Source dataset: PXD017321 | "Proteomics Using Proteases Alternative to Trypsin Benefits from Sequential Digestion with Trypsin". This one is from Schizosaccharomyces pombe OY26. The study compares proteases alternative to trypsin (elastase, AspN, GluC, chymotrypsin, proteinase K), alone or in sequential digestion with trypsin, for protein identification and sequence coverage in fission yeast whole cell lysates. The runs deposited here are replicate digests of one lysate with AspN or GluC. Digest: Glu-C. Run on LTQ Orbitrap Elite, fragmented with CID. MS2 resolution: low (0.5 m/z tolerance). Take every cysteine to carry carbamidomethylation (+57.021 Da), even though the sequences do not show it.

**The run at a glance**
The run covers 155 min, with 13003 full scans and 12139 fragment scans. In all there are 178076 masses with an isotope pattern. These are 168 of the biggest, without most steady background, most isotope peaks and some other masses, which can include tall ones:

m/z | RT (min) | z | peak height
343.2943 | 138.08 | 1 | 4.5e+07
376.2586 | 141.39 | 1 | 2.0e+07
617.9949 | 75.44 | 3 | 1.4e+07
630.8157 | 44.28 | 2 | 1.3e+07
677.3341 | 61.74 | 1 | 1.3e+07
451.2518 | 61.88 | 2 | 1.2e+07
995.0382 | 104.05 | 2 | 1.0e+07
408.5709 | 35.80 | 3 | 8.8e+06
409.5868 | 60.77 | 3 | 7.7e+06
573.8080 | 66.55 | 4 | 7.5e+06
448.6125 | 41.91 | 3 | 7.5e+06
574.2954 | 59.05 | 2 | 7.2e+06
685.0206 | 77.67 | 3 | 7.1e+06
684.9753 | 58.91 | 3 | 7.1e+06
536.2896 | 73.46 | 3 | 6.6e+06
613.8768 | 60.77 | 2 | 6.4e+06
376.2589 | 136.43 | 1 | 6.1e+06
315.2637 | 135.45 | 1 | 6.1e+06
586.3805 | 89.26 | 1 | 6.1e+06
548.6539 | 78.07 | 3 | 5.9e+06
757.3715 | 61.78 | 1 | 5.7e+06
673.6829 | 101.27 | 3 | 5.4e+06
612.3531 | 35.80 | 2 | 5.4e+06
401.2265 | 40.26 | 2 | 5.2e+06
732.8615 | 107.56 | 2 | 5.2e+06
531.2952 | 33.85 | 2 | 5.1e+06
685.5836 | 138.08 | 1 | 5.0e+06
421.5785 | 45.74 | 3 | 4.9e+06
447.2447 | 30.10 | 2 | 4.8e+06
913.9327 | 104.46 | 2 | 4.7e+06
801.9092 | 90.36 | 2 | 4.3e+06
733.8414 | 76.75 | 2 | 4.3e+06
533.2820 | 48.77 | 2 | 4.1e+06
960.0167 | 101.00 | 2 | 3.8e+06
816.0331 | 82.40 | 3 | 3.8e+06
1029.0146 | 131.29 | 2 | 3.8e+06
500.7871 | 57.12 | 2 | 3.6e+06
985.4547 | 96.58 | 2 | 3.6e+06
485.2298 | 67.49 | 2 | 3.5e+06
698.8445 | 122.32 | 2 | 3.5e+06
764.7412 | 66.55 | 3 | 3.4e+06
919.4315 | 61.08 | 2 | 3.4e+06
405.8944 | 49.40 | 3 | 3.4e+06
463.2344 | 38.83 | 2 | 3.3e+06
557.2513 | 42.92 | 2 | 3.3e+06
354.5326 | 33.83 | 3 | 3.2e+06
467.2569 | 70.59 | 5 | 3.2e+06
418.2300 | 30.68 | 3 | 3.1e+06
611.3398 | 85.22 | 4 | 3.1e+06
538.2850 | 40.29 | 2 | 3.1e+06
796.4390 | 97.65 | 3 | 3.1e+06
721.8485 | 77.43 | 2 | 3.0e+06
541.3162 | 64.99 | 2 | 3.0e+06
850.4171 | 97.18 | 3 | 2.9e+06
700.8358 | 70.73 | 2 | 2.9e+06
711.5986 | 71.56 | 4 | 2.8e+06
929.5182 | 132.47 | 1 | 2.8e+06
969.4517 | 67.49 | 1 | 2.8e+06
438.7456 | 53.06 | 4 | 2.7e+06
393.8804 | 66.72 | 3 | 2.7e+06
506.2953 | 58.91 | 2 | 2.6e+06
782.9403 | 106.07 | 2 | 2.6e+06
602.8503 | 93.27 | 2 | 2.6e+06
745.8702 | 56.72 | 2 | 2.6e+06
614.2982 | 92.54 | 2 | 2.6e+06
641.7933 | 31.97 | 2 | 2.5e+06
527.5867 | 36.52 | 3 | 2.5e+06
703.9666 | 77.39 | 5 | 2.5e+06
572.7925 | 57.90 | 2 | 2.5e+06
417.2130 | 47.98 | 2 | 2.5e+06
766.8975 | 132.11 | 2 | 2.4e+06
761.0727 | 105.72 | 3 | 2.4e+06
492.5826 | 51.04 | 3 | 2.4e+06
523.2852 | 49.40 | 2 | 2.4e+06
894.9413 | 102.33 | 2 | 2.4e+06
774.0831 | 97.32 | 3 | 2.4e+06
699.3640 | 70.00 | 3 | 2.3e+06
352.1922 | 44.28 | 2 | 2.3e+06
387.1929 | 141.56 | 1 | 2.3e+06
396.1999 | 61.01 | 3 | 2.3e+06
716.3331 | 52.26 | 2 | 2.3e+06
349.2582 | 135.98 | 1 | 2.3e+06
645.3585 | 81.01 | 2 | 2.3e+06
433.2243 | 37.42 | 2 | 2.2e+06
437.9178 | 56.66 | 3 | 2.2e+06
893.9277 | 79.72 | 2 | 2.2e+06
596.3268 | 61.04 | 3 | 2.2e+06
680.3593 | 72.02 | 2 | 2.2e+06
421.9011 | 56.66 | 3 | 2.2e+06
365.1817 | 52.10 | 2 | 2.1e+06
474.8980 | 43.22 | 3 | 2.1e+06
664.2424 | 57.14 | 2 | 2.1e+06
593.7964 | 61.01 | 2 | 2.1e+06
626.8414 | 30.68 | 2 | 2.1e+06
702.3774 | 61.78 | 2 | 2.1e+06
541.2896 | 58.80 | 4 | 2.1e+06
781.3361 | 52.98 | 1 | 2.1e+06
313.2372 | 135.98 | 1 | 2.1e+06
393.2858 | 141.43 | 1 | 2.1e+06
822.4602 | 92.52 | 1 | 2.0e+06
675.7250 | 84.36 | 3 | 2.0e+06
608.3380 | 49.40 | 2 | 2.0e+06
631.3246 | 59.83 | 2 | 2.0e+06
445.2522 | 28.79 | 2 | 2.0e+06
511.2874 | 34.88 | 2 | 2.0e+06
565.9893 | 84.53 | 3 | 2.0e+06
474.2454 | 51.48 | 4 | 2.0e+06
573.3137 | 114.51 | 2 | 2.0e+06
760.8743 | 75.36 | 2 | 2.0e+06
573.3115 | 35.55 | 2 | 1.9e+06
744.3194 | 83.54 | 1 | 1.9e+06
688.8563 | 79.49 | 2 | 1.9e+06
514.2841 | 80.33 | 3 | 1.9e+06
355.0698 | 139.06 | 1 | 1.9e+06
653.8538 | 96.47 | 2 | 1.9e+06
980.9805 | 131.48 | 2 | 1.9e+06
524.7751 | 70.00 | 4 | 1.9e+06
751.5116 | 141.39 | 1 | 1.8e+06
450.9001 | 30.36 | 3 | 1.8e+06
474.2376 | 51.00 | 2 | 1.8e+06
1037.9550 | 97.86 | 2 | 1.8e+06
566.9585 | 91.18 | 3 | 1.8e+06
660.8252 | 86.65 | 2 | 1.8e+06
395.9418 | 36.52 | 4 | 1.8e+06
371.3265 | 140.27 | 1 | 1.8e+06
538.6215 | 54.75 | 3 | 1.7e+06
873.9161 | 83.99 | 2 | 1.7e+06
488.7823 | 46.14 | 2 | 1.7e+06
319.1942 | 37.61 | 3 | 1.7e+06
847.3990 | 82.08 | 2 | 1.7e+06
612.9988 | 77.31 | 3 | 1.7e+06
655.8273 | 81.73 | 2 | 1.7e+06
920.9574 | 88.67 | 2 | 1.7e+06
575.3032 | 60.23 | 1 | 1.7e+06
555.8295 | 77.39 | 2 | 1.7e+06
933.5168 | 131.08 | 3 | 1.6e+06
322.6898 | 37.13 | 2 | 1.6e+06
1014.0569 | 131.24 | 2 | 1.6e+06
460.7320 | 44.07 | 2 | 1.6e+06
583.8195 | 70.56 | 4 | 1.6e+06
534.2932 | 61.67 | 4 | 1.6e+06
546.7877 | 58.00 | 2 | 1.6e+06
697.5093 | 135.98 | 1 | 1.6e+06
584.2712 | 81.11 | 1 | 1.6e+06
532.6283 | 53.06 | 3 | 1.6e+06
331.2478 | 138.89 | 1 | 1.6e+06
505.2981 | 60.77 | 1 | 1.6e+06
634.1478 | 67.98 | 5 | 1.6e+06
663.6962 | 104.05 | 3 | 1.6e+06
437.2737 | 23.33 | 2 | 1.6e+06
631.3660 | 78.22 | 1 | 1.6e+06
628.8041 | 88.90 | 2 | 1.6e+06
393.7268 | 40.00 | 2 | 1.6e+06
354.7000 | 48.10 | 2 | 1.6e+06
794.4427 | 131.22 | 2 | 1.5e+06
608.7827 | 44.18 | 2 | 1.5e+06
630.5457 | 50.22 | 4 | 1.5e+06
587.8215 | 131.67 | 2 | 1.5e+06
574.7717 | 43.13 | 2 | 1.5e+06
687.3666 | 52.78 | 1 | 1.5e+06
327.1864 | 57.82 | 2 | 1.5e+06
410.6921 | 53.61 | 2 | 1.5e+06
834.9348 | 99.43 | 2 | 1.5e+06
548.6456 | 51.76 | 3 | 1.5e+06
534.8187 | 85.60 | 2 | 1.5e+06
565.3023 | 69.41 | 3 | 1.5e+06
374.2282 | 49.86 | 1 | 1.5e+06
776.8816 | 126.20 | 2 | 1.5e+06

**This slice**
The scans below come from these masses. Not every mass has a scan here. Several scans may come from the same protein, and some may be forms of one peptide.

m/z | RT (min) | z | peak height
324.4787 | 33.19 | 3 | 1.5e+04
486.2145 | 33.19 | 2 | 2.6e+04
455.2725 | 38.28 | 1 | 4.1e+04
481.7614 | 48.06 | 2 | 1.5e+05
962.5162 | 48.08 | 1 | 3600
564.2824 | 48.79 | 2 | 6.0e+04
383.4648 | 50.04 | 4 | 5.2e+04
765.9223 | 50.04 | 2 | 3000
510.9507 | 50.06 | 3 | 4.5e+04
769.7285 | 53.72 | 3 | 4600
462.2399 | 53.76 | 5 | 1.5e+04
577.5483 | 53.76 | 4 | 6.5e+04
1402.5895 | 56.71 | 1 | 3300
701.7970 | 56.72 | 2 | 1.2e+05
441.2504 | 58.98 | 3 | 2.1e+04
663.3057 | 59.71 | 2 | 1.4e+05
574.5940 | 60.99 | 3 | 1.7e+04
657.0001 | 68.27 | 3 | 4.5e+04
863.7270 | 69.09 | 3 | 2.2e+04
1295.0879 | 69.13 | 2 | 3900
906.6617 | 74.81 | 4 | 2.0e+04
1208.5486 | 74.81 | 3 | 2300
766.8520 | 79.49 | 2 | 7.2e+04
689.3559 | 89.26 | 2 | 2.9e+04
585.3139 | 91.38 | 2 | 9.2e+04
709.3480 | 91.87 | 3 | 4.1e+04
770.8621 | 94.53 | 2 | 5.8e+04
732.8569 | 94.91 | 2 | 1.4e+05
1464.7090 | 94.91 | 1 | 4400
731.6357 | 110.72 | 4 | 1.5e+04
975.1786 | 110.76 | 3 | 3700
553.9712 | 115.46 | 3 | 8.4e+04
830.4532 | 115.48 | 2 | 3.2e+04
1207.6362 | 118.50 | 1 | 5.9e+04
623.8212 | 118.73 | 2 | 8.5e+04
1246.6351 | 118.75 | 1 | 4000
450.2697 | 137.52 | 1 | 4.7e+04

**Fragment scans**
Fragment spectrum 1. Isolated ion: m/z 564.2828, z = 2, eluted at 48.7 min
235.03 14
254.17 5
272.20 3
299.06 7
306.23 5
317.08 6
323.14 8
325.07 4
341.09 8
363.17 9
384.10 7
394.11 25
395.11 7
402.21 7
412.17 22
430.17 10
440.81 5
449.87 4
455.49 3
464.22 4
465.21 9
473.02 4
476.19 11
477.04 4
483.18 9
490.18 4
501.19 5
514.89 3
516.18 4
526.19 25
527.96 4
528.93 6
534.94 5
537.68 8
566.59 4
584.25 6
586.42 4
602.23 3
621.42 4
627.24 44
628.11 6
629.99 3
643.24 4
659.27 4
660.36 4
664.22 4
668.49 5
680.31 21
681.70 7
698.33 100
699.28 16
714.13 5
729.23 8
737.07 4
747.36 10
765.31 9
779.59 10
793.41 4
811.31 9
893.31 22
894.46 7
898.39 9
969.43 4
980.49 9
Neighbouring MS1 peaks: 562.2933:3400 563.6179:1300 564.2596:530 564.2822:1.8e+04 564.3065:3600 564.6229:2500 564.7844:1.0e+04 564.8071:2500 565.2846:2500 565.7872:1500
Annotation: 235.03 (y2); 363.17 (y3); 526.19 (y4); 627.24 (y5); 698.33 (y6); 811.31 (y7); 898.39 (y8); 969.43 (y9); 317.08 (b4); 430.17 (b5); 501.19 (b6); 602.23 (b7); 765.31 (b8); 893.31 (b9); 980.49 (b10); 680.31 (y6-H2O); 793.41 (y7-H2O); 476.19 (y9-H2O++); 299.06 (b4-H2O); 412.17 (b5-H2O); 483.18 (b6-H2O); 584.25 (b7-H2O); 747.36 (b8-H2O); 402.21 (a5); 628.11 (y5 M+1); 699.28 (y6 M+1); 894.46 (b9 M+1)
Sequence: ASASIATYKSE
P(correct): 99%
Source protein: Protein transport protein sec31 (sec31, O13637)

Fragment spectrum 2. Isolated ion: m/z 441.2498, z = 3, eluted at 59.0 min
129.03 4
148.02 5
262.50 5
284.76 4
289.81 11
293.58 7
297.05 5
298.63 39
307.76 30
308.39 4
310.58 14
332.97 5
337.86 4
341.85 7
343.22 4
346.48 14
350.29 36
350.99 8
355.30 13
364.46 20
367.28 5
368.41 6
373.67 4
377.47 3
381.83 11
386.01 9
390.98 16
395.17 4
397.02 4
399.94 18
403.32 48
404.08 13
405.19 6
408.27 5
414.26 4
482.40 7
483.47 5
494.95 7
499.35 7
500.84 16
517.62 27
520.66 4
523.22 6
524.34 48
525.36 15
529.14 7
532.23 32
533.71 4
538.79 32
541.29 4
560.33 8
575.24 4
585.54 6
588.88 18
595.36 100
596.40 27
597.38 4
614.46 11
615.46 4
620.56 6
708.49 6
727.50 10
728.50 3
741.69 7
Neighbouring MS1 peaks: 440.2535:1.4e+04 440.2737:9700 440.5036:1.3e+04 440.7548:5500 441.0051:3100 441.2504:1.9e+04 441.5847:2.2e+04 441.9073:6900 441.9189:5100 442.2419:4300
Annotation: 524.34 (y4); 595.36 (y5); 708.49 (y6); 403.32 (y7++); 614.46 (b6); 307.76 (b6++); 727.50 (b7); 364.46 (b7++); 399.94 (b8++); 408.27 (y3-NH3); 499.35 (b5-H2O); 525.36 (y4 M+1); 596.40 (y5 M+1); 615.46 (b6 M+1); 728.50 (b7 M+1)
Sequence: LKSTSPLAVKYD
P(correct): 90%
Source protein: Eukaryotic translation initiation factor 3 subunit E (int6, O94513)

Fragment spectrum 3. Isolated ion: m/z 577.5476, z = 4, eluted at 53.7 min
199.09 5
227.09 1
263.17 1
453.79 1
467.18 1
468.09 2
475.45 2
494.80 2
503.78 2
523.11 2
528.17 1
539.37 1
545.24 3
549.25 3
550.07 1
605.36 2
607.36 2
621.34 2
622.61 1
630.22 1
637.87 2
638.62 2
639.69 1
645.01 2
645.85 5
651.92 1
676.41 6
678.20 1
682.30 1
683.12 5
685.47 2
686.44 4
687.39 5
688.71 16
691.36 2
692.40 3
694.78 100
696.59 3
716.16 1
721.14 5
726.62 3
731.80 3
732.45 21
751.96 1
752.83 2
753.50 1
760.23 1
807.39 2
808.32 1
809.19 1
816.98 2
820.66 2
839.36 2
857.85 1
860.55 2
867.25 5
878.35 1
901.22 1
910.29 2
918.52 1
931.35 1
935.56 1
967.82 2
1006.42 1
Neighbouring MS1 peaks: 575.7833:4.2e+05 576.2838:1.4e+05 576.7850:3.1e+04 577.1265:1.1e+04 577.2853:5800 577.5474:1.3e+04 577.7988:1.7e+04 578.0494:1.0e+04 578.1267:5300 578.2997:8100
Annotation: 692.40 (y6); 867.25 (y15++); 621.34 (y16+++); 694.78 (y18+++); 732.45 (y19+++); 676.41 (b6); 686.44 (b12++); 199.09 (a2); 688.71 (y18-H2O+++ or y18-NH3+++)
Sequence: LLGYKTLKPKNDEDDSKVDE
P(correct): 95%
Source protein: Protein transport protein sec31 (sec31, O13637)

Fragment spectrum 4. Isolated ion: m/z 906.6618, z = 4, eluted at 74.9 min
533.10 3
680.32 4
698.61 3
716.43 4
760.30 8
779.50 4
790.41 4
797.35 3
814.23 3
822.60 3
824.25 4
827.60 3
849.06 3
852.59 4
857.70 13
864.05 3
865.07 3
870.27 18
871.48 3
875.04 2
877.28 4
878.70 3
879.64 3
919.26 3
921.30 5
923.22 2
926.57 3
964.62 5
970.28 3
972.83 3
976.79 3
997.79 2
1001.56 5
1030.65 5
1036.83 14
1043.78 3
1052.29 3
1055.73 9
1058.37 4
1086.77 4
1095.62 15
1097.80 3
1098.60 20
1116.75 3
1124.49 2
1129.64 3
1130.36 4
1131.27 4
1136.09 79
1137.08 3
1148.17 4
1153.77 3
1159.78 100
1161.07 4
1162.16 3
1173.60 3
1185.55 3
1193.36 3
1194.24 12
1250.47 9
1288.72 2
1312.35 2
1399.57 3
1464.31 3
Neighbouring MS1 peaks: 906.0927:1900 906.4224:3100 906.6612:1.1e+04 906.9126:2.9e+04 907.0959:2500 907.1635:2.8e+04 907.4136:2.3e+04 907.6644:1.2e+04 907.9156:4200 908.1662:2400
Annotation: 680.32 (y6); 827.60 (y7); 790.41 (b8); 822.60 (b16++); 1036.83 (b28+++); 1055.73 (b29+++); 1136.09 (b31+++); 1159.78 (b32+++); 870.27 (b17-H2O++ or b9-NH3); 1098.60 (y10-H2O or b30+++)
Sequence: SVAKDSTTPNELSKNANNENYDDDSSFYGKLAE
P(correct): 99%
Source protein: Protein transport protein sec31 (sec31, O13637)

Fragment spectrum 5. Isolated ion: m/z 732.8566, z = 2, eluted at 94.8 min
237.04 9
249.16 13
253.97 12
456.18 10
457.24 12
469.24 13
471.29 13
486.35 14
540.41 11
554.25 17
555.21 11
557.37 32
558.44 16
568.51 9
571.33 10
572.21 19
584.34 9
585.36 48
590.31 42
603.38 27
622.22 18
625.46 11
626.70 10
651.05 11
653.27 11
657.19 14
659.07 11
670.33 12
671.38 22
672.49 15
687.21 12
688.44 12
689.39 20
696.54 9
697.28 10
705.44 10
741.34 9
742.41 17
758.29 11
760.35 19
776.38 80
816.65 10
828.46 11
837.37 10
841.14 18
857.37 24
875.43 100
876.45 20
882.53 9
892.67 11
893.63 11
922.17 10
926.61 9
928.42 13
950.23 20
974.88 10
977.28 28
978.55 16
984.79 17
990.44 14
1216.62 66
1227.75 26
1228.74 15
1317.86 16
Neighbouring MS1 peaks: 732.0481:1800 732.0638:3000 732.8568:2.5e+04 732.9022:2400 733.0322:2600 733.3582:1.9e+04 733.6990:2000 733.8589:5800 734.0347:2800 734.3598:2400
Annotation: 249.16 (y2); 705.44 (y6); 776.38 (y7); 875.43 (y8); 689.39 (b7); 760.35 (b8); 990.44 (b10); 1216.62 (b12); 457.24 (y4-H2O); 671.38 (b7-H2O); 742.41 (b8-H2O); 857.37 (b9-H2O); 572.21 (b6-H2O or y5-H2O); 590.31 (y5 or b6); 876.45 (y8 M+1)
Sequence: STSTNVVADDLITE
P(correct): 99%
Source protein: Eukaryotic translation initiation factor 3 subunit E (int6, O94513)

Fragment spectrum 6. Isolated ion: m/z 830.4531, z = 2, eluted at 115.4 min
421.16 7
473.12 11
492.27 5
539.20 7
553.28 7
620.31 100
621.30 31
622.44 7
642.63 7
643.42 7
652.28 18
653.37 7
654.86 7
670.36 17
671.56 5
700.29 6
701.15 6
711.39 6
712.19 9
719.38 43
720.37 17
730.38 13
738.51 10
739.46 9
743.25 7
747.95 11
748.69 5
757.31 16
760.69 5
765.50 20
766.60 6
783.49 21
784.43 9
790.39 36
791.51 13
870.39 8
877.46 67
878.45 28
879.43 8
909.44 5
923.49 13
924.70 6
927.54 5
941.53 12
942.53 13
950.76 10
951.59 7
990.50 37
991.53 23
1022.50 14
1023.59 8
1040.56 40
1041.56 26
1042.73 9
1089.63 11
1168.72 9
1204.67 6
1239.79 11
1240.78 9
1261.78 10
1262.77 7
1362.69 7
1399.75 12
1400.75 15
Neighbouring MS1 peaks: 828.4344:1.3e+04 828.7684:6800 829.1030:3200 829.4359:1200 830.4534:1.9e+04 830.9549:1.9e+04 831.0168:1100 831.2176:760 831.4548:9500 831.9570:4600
Annotation: 421.16 (y3); 492.27 (y4); 620.31 (y5); 719.38 (y6); 790.39 (y7); 877.46 (y8); 990.50 (y9); 1089.63 (y10); 1204.67 (y11); 1261.78 (y12); 1362.69 (y13); 738.51 (y14++); 670.36 (b7); 783.49 (b8); 870.39 (b9); 941.53 (b10); 1040.56 (b11); 1168.72 (b12); 1239.79 (b13); 1399.75 (b14); 553.28 (b6-H2O); 652.28 (b7-H2O); 765.50 (b8-H2O); 923.49 (b10-H2O); 1022.50 (b11-H2O); 621.30 (y5 M+1); 720.37 (y6 M+1); 766.60 (b8-H2O M+1); 784.43 (b8 M+1); 791.51 (y7 M+1); 878.45 (y8 M+1); 991.53 (y9 M+1); 1041.56 (b11 M+1); 1240.78 (b13 M+1); 1262.77 (y12 M+1)
Sequence: ALLTGDVLSAVKACLE
P(correct): 99%
Source protein: Protein transport protein sec31 (sec31, O13637)

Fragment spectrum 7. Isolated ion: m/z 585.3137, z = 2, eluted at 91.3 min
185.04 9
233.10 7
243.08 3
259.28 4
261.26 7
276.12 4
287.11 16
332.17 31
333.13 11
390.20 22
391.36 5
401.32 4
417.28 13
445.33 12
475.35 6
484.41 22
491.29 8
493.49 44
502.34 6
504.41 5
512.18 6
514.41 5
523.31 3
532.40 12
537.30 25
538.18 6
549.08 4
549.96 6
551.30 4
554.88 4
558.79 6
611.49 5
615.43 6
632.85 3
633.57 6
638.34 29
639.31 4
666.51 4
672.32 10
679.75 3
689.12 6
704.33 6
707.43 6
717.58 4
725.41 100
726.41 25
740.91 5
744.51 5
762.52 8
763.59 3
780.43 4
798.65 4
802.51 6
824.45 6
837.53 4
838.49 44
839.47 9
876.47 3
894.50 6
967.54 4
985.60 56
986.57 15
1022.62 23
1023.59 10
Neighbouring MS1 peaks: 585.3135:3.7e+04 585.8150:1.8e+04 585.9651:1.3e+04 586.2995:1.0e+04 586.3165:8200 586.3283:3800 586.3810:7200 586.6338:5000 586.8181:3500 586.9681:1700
Annotation: 276.12 (y2); 390.20 (y4); 537.30 (y5); 638.34 (y6); 725.41 (y7); 838.49 (y8); 985.60 (y9); 493.49 (y9++); 549.96 (y10++); 185.04 (b2); 332.17 (b3); 445.33 (b4); 532.40 (b5); 780.43 (b7); 837.53 (b8); 894.50 (b9); 1022.62 (b10); 707.43 (y7-H2O); 967.54 (y9-H2O); 484.41 (y9-H2O++); 514.41 (b5-H2O); 615.43 (b6-H2O); 762.52 (b7-H2O); 876.47 (b9-H2O); 417.28 (a4); 504.41 (a5); 391.36 (y4 M+1); 538.18 (y5 M+1); 639.31 (y6 M+1); 726.41 (y7 M+1); 763.59 (b7-H2O M+1); 839.47 (y8 M+1); 986.57 (y9 M+1); 1023.59 (b10 M+1)
Sequence: ALFLSTFGGKE
P(correct): 99%
Source protein: Protein transport protein sec31 (sec31, O13637)

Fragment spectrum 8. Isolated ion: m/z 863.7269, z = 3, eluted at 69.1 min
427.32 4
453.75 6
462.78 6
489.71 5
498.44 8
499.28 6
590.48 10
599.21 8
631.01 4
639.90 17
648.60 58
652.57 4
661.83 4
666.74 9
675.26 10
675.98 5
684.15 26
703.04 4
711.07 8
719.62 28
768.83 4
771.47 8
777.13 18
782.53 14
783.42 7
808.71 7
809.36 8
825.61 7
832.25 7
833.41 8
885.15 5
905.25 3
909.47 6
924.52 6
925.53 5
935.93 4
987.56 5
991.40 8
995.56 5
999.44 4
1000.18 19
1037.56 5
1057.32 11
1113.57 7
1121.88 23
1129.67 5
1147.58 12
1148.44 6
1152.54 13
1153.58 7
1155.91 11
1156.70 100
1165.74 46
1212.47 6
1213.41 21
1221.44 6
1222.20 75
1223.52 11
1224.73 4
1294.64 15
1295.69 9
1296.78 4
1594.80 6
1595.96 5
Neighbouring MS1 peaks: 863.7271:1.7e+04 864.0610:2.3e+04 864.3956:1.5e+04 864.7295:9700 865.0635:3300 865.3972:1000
Annotation: 909.47 (y8); 1037.56 (y9); 1152.54 (y10); 1223.52 (y11); 1294.64 (y12); 1594.80 (y15); 782.53 (b7); 427.32 (b8++); 924.52 (b9); 462.78 (b9++); 995.56 (b10); 498.44 (b10++); 599.21 (b12++); 648.60 (b13++); 684.15 (b14++); 719.62 (b15++); 777.13 (b16++); 1057.32 (b21++); 1121.88 (b22++); 675.26 (b14-H2O++ or b14-NH3++); 783.42 (b7 M+1); 1153.58 (y10 M+1); 1595.96 (y15 M+1)
Sequence: NRNNPSVAAASNVAADQSTEDESIE
P(correct): 99%
Source protein: Eukaryotic translation initiation factor 3 subunit E (int6, O94513)

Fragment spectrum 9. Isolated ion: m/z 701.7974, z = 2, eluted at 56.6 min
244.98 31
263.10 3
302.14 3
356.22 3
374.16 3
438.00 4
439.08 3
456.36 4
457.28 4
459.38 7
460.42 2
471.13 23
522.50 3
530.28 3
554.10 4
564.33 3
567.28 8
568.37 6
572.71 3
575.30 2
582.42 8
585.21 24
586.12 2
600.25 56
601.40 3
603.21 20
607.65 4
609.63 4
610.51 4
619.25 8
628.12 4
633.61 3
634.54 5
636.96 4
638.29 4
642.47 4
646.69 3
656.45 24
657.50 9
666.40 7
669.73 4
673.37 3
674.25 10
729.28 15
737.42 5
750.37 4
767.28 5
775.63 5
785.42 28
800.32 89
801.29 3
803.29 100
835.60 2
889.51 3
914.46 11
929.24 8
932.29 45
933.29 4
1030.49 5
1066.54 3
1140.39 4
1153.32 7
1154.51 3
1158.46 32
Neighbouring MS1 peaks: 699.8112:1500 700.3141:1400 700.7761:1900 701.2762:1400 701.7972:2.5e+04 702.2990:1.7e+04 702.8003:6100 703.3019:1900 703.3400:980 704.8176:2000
Annotation: 244.98 (y2); 374.16 (y3); 471.13 (y4); 600.25 (y5); 729.28 (y6); 800.32 (y7); 929.24 (y8); 1030.49 (y9); 302.14 (b3); 603.21 (b6); 674.25 (b7); 803.29 (b8); 932.29 (b9); 1158.46 (b11); 585.21 (b6-H2O); 785.42 (b8-H2O); 914.46 (b9-H2O); 1140.39 (b11-H2O); 586.12 (b6-H2O M+1); 601.40 (y5 M+1); 801.29 (y7 M+1); 933.29 (b9 M+1)
Sequence: AETATEAEEPEPE
P(correct): 99%
Source protein: Eukaryotic translation initiation factor 3 subunit E (int6, O94513)

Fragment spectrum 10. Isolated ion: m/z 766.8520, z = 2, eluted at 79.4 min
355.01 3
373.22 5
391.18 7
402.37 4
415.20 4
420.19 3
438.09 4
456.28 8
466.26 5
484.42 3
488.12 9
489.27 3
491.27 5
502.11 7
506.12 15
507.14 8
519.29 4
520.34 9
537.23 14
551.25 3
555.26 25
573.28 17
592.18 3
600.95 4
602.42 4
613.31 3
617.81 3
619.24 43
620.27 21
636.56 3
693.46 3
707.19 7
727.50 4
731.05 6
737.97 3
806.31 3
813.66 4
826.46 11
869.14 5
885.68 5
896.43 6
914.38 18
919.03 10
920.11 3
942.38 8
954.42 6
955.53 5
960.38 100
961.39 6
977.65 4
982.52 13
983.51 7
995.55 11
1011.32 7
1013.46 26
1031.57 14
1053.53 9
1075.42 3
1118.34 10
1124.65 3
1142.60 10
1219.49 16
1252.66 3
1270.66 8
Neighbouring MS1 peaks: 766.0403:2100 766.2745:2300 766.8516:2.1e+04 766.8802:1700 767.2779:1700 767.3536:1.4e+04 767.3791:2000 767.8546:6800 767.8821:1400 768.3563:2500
Annotation: 391.18 (y3); 520.34 (y4); 619.24 (y5); 960.38 (y8); 1031.57 (y9); 1118.34 (y10); 1219.49 (y11); 415.20 (b4); 573.28 (b6); 914.38 (b9); 1013.46 (b10); 1142.60 (b11); 1270.66 (b12); 373.22 (y3-H2O); 942.38 (y8-H2O); 484.42 (b5-H2O); 555.26 (b6-H2O); 896.43 (b9-H2O); 995.55 (b10-H2O); 1252.66 (b12-H2O); 620.27 (y5 M+1); 961.39 (y8 M+1)
Sequence: VTITSAPDEVEQDE
P(correct): 99%
Source protein: Protein transport protein sec31 (sec31, O13637)

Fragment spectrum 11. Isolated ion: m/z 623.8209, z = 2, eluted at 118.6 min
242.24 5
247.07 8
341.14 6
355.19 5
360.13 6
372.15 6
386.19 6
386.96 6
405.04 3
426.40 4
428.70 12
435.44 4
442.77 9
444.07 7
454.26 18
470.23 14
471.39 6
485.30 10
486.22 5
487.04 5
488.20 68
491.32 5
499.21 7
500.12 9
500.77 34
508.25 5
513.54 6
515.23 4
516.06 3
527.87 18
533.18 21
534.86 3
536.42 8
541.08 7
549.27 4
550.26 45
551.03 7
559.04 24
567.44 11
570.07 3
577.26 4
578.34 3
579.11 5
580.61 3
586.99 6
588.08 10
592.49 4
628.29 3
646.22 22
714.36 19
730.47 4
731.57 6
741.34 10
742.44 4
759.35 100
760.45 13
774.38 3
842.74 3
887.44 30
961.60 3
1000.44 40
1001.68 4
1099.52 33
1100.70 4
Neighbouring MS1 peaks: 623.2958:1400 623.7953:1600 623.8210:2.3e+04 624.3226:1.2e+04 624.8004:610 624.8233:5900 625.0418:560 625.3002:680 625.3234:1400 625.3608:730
Annotation: 360.13 (y3); 488.20 (y4); 714.36 (y6); 405.04 (b4); 533.18 (b5); 646.22 (b6); 759.35 (b7); 887.44 (b8); 1099.52 (b10); 470.23 (y4-H2O); 515.23 (b5-H2O); 628.29 (b6-H2O); 741.34 (b7-H2O); 247.07 (y2 or b2); 1000.44 (y9 or b9); 742.44 (b7-H2O M+1); 760.45 (b7 M+1); 1100.70 (b10 M+1)
Sequence: MDSAQLIQLVE
P(correct): 99%
Source protein: Eukaryotic translation initiation factor 3 subunit E (int6, O94513)

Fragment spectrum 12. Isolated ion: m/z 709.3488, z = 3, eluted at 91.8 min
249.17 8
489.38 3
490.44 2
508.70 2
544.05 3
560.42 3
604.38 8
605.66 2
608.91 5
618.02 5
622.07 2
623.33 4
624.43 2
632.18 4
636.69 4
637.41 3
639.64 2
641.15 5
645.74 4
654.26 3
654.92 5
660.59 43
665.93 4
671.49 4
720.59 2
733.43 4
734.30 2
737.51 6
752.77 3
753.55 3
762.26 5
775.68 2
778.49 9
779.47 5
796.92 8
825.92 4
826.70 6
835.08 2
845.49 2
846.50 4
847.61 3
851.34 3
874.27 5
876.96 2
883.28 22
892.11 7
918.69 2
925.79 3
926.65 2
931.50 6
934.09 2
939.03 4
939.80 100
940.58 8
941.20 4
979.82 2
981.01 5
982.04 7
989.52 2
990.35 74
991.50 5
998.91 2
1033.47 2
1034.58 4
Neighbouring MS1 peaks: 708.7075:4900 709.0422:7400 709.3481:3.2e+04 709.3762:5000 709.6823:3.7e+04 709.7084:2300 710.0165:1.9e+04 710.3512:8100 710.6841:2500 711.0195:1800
Annotation: 249.17 (y2); 604.38 (y5); 733.43 (y6); 846.50 (y7); 623.33 (b5); 737.51 (b6); 883.28 (b15++); 939.80 (b16++); 990.35 (b17++); 660.59 (b17+++); 734.30 (y6 M+1)
Sequence: SFKIFNPEDSDLEKNITE
P(correct): 99%
Source protein: Protein transport protein sec31 (sec31, O13637)

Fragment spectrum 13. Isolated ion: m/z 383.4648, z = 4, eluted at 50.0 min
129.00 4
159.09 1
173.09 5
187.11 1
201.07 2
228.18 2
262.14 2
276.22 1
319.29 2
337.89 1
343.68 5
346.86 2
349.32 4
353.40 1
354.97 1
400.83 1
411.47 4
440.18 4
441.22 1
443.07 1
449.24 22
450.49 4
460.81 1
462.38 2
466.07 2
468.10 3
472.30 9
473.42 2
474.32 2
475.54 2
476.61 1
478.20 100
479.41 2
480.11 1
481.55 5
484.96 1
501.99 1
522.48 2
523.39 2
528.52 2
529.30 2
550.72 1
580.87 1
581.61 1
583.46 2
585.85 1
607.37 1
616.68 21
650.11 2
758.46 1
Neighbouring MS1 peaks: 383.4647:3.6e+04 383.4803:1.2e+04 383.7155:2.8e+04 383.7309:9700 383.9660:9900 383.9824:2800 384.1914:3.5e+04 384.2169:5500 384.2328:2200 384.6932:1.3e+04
Annotation: 262.14 (y2); 474.32 (y4); 523.39 (y9++); 349.32 (y9+++); 616.68 (y11++); 411.47 (y11+++); 449.24 (y12+++); 478.20 (y13+++); 472.30 (y13-H2O+++ or y13-NH3+++)
Sequence: VSIADKKDAEIVKD
P(correct): 99%
Source protein: Protein transport protein sec31 (sec31, O13637)

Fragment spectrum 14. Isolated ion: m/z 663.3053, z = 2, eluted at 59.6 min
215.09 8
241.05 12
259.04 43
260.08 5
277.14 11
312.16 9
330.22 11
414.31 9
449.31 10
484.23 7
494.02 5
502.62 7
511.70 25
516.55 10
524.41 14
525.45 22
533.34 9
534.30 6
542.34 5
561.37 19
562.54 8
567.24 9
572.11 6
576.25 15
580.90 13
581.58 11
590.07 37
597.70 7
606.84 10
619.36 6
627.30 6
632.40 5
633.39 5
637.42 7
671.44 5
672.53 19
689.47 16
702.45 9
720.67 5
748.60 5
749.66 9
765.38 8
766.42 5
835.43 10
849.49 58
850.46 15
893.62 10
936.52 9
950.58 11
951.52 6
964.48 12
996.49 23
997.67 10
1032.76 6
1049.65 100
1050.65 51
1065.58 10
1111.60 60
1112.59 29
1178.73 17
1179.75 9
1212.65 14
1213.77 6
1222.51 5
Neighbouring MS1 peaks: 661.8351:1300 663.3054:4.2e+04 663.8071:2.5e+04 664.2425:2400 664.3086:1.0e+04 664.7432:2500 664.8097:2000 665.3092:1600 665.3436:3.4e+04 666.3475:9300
Annotation: 277.14 (y2); 561.37 (y5); 689.47 (y6); 849.49 (y7); 996.49 (y8); 1111.60 (y9); 1212.65 (y10); 606.84 (y10++); 330.22 (b3); 637.42 (b5); 765.38 (b6); 893.62 (b7); 950.58 (b8); 1049.65 (b9); 525.45 (b9++); 1178.73 (b10); 590.07 (b10++); 671.44 (y6-H2O); 619.36 (b5-H2O); 449.31 (a4); 562.54 (y5 M+1); 766.42 (b6 M+1); 850.46 (y7 M+1); 951.52 (b8 M+1); 997.67 (y8 M+1); 1050.65 (b9 M+1); 1112.59 (y9 M+1); 1179.75 (b10 M+1); 1213.77 (y10 M+1)
Sequence: ITDFCQKGVEE
P(correct): 99%
Source protein: Protein transport protein sec31 (sec31, O13637)

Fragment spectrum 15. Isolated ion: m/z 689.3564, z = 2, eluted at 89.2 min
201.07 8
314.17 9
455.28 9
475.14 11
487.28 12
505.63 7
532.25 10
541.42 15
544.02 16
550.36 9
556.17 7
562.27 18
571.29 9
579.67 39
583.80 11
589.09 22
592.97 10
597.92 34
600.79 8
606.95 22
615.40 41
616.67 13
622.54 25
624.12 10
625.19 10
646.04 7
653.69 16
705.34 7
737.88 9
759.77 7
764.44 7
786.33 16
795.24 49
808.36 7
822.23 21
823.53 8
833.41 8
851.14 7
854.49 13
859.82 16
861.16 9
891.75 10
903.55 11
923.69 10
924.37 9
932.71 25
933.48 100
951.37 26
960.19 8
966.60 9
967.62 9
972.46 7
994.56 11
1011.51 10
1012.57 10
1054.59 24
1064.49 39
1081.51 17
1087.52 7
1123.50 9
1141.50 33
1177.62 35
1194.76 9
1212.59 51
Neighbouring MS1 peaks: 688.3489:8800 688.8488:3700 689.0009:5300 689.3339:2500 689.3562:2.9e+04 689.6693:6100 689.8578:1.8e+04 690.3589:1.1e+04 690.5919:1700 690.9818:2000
Annotation: 487.28 (y4); 822.23 (y7); 951.37 (y8); 1064.49 (y9); 1177.62 (y10); 646.04 (y11++); 201.07 (b2); 314.17 (b3); 556.17 (b5); 1054.59 (b9); 1141.50 (b10); 1212.59 (b11); 606.95 (b11++); 1123.50 (b10-H2O)
Sequence: SIIIEHPTYSAF
P(correct): 99%
Source protein: Eukaryotic translation initiation factor 3 subunit E (int6, O94513)

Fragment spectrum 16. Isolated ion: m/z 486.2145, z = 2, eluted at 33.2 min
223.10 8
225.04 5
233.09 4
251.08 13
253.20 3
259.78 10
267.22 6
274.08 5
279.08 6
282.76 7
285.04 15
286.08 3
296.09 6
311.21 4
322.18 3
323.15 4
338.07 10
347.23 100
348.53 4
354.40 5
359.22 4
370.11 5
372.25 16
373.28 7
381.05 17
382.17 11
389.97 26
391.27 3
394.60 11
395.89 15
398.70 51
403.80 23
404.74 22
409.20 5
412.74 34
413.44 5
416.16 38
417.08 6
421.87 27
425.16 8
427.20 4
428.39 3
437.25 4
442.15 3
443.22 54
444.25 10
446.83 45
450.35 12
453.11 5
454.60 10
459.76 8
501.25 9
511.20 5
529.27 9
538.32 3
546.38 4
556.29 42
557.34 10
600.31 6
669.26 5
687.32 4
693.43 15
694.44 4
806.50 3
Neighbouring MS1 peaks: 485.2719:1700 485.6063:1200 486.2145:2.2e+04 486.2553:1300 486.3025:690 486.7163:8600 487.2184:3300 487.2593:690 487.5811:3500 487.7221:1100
Annotation: 285.04 (y2); 372.25 (y3); 443.22 (y4); 556.29 (y5); 693.43 (y6); 347.23 (y6++); 279.08 (b2); 416.16 (b3); 529.27 (b4); 600.31 (b5); 687.32 (b6); 412.74 (b7++); 267.22 (y2-H2O); 425.16 (y4-H2O); 538.32 (y5-H2O); 395.89 (y7-H2O++); 511.20 (b4-H2O); 669.26 (b6-H2O); 251.08 (a2); 501.25 (a4); 417.08 (b3 M+1); 444.25 (y4 M+1); 557.34 (y5 M+1); 694.44 (y6 M+1)
Sequence: YDHIASHE
P(correct): 99%
Source protein: Protein phosphatase 2C homolog 2 (ptc2, Q09172)

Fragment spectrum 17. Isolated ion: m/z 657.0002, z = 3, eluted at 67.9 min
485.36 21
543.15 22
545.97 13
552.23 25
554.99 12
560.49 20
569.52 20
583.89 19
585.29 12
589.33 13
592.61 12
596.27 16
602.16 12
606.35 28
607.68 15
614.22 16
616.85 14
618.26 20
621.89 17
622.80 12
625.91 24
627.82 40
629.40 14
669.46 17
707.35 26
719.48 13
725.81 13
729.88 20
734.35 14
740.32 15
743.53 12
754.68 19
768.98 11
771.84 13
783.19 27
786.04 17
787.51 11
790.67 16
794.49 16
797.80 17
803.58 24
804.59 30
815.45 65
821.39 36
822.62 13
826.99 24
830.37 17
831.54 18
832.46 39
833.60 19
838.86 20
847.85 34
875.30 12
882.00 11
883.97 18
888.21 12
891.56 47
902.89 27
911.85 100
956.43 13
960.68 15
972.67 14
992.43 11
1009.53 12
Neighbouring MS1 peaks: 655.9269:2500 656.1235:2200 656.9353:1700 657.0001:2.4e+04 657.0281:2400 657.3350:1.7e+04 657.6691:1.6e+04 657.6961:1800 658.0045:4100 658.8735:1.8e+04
Annotation: 606.35 (y5); 707.35 (y6); 821.39 (y7); 1009.53 (y9); 569.52 (y10++); 625.91 (y11++); 669.46 (y12++); 485.36 (b5); 719.48 (b7); 832.46 (b8); 847.85 (b16++); 911.85 (b17++); 815.45 (b8-NH3); 833.60 (b8 M+1)
Sequence: GKVSIFSIQSTNTDKSQE
P(correct): 99%
Source protein: Protein transport protein sec31 (sec31, O13637)

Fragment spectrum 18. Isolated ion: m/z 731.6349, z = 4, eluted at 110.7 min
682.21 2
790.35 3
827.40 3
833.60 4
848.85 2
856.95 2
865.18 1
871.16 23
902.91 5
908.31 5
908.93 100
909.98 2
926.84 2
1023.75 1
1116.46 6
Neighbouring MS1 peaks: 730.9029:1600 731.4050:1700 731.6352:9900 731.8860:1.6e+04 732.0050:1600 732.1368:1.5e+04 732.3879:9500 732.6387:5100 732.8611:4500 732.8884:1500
Annotation: 1116.46 (y19++); 908.93 (y23+++); 790.35 (b7); 871.16 (y22+++ or b23-H2O+++)
Sequence: SIIIEHPTYSAFQQIIDRTKSLSFE
P(correct): 90%
Source protein: Eukaryotic translation initiation factor 3 subunit E (int6, O94513)

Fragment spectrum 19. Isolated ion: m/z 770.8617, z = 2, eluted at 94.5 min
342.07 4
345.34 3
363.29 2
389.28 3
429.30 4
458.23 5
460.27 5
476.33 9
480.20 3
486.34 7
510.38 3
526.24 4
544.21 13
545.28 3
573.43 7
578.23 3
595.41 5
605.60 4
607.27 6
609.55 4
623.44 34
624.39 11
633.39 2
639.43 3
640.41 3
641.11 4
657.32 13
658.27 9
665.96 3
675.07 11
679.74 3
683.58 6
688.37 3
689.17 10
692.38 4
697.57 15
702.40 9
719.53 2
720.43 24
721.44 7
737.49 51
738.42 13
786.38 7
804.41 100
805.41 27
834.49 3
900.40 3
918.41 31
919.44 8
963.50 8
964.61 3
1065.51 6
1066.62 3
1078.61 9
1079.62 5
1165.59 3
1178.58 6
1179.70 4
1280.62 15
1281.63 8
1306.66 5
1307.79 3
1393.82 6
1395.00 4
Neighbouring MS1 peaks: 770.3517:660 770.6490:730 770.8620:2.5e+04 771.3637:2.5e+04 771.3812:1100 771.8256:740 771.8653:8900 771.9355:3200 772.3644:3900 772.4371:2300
Relative to scan 12, this peptide measures about 585.32 Da lighter. Shared peaks include scan 12's b5 and b6. Shifted by that mass, divided by the ion's charge: that scan's b17++ to 697.57 (b12++ here).
Annotation: 578.23 (y5); 804.41 (y7); 918.41 (y8); 1065.51 (y9); 1178.58 (y10); 1306.66 (y11); 363.29 (b3); 476.33 (b4); 623.44 (b5); 737.49 (b6); 834.49 (b7); 963.50 (b8); 1078.61 (b9); 1165.59 (b10); 1280.62 (b11); 1393.82 (b12); 697.57 (b12++); 786.38 (y7-H2O); 900.40 (y8-H2O); 345.34 (b3-H2O); 458.23 (b4-H2O); 719.53 (b6-H2O); 720.43 (b6-NH3); 595.41 (a5); 624.39 (b5 M+1); 721.44 (b6-NH3 M+1); 738.42 (b6 M+1); 805.41 (y7 M+1); 919.44 (y8 M+1); 964.61 (b8 M+1); 1066.62 (y9 M+1); 1079.62 (b9 M+1); 1179.70 (y10 M+1); 1281.63 (b11 M+1); 1307.79 (y11 M+1); 1395.00 (b12 M+1)
Sequence: SFKIFNPEDSDLE
P(correct): 99%
Source protein: Protein transport protein sec31 (sec31, O13637)

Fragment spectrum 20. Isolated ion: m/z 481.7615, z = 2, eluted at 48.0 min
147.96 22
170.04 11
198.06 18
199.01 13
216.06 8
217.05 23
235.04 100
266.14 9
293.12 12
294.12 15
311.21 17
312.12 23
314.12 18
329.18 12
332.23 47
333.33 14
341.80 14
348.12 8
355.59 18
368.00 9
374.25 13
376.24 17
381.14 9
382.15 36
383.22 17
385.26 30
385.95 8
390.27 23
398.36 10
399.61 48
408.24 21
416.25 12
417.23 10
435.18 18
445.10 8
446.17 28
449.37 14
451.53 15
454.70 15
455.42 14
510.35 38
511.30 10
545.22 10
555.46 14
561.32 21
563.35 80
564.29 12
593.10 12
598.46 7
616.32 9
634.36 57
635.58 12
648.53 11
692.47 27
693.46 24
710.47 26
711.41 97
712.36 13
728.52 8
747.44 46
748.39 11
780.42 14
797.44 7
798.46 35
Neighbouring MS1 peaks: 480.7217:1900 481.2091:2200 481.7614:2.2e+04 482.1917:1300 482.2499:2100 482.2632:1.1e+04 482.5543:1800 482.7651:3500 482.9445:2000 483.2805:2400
Annotation: 147.96 (y1); 235.04 (y2); 348.12 (y3); 435.18 (y4); 563.35 (y5); 634.36 (y6); 747.44 (y7); 374.25 (y7++); 216.06 (b2); 329.18 (b3); 728.52 (b7); 217.05 (y2-H2O); 616.32 (y6-H2O); 198.06 (b2-H2O); 311.21 (b3-H2O); 312.12 (b3-NH3); 510.35 (b5-H2O); 598.46 (b6-NH3); 710.47 (b7-H2O); 711.41 (b7-NH3); 797.44 (b8-H2O); 798.46 (b8-NH3); 564.29 (y5 M+1); 712.36 (b7-NH3 M+1); 748.39 (y7 M+1)
Sequence: QSLAKSISE
P(correct): 99%
Source protein: Eukaryotic translation initiation factor 3 subunit E (int6, O94513)

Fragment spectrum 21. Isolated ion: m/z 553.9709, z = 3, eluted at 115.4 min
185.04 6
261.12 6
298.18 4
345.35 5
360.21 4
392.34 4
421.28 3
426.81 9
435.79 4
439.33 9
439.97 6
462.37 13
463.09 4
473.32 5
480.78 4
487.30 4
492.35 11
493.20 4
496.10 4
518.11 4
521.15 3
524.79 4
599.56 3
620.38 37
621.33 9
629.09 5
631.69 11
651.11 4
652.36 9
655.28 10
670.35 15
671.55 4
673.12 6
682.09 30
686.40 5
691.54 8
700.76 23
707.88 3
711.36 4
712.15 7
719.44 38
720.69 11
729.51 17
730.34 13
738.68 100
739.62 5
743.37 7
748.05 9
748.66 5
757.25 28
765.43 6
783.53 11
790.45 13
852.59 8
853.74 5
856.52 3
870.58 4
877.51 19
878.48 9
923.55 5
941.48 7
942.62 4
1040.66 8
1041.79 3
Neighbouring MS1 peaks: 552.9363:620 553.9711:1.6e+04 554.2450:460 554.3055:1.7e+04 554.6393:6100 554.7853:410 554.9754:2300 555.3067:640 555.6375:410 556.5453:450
Same neutral mass as scan 6, in a different charge state and at about the same time. Recurring here: scan 6's b11, y3, y4, y5, y6, y7, y8 and y14++.
Annotation: 261.12 (y2); 421.28 (y3); 492.35 (y4); 620.38 (y5); 719.44 (y6); 360.21 (y6++); 790.45 (y7); 877.51 (y8); 439.33 (y8++); 631.69 (y12++); 682.09 (y13++); 738.68 (y14++); 298.18 (b3); 670.35 (b7); 783.53 (b8); 392.34 (b8++); 870.58 (b9); 435.79 (b9++); 1040.66 (b11); 700.76 (b14++); 757.25 (b15++); 729.51 (y14-H2O++); 652.36 (b7-H2O); 852.59 (b9-H2O); 426.81 (b9-H2O++); 923.55 (b10-H2O); 462.37 (b10-H2O++); 691.54 (b14-H2O++); 748.05 (b15-H2O++); 493.20 (y4 M+1); 621.33 (y5 M+1); 853.74 (b9-H2O M+1); 878.48 (y8 M+1); 1041.79 (b11 M+1)
Sequence: ALLTGDVLSAVKACLE
P(correct): 99%
Source protein: Protein transport protein sec31 (sec31, O13637)

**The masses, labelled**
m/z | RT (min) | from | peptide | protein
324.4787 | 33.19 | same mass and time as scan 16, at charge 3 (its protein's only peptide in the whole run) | YDHIASHE | ptc2 (rests on one peptide)
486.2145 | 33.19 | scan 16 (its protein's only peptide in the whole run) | YDHIASHE | ptc2 (rests on one peptide)
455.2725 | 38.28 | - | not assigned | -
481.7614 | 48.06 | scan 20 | QSLAKSISE | int6
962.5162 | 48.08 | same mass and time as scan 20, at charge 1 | QSLAKSISE | int6
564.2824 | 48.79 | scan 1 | ASASIATYKSE | sec31
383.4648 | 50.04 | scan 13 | VSIADKKDAEIVKD | sec31
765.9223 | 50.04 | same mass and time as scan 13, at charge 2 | VSIADKKDAEIVKD | sec31
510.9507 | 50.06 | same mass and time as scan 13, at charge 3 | VSIADKKDAEIVKD | sec31
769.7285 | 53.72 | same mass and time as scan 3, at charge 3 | LLGYKTLKPKNDEDDSKVDE | sec31
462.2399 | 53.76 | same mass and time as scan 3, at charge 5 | LLGYKTLKPKNDEDDSKVDE | sec31
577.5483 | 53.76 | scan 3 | LLGYKTLKPKNDEDDSKVDE | sec31
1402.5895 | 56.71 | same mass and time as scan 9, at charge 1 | AETATEAEEPEPE | int6
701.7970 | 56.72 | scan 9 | AETATEAEEPEPE | int6
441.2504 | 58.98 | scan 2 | LKSTSPLAVKYD | int6
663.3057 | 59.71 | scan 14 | ITDFCQKGVEE | sec31
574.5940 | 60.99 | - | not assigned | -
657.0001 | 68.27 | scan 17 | GKVSIFSIQSTNTDKSQE | sec31
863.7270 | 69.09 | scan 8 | NRNNPSVAAASNVAADQSTEDESIE | int6
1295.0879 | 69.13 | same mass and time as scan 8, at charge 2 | NRNNPSVAAASNVAADQSTEDESIE | int6
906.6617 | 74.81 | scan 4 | SVAKDSTTPNELSKNANNENYDDDSSFYGKLAE | sec31
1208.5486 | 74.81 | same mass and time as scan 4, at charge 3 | SVAKDSTTPNELSKNANNENYDDDSSFYGKLAE | sec31
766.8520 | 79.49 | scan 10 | VTITSAPDEVEQDE | sec31
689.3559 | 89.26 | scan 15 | SIIIEHPTYSAF | int6
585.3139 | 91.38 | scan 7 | ALFLSTFGGKE | sec31
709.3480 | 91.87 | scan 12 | SFKIFNPEDSDLEKNITE | sec31
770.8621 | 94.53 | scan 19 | SFKIFNPEDSDLE | sec31
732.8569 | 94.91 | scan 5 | STSTNVVADDLITE | int6
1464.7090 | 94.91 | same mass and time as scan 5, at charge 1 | STSTNVVADDLITE | int6
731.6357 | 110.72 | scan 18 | SIIIEHPTYSAFQQIIDRTKSLSFE | int6
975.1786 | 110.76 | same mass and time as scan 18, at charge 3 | SIIIEHPTYSAFQQIIDRTKSLSFE | int6
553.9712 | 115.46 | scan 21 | ALLTGDVLSAVKACLE | sec31
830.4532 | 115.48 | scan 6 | ALLTGDVLSAVKACLE | sec31
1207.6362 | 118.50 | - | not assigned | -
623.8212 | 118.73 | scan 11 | MDSAQLIQLVE | int6
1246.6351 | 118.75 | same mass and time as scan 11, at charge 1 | MDSAQLIQLVE | int6
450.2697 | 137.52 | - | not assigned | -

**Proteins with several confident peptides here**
- Scans 1, 3, 4, 6, 7, 10, 12, 13, 14, 17, 19 and 21: 11 peptides of Protein transport protein sec31 (sec31, O13637). These scans cover residues 105-115, 326-343, 405-418, 434-444, 472-524, 529-576 and 583-593 of its 1224 residues.
- Scans 2, 5, 8, 9, 11, 15, 18 and 20: 8 peptides of Eukaryotic translation initiation factor 3 subunit E (int6, O94513). These scans cover residues 5-16, 382-444, 457-481 and 487-495 of its 501 residues.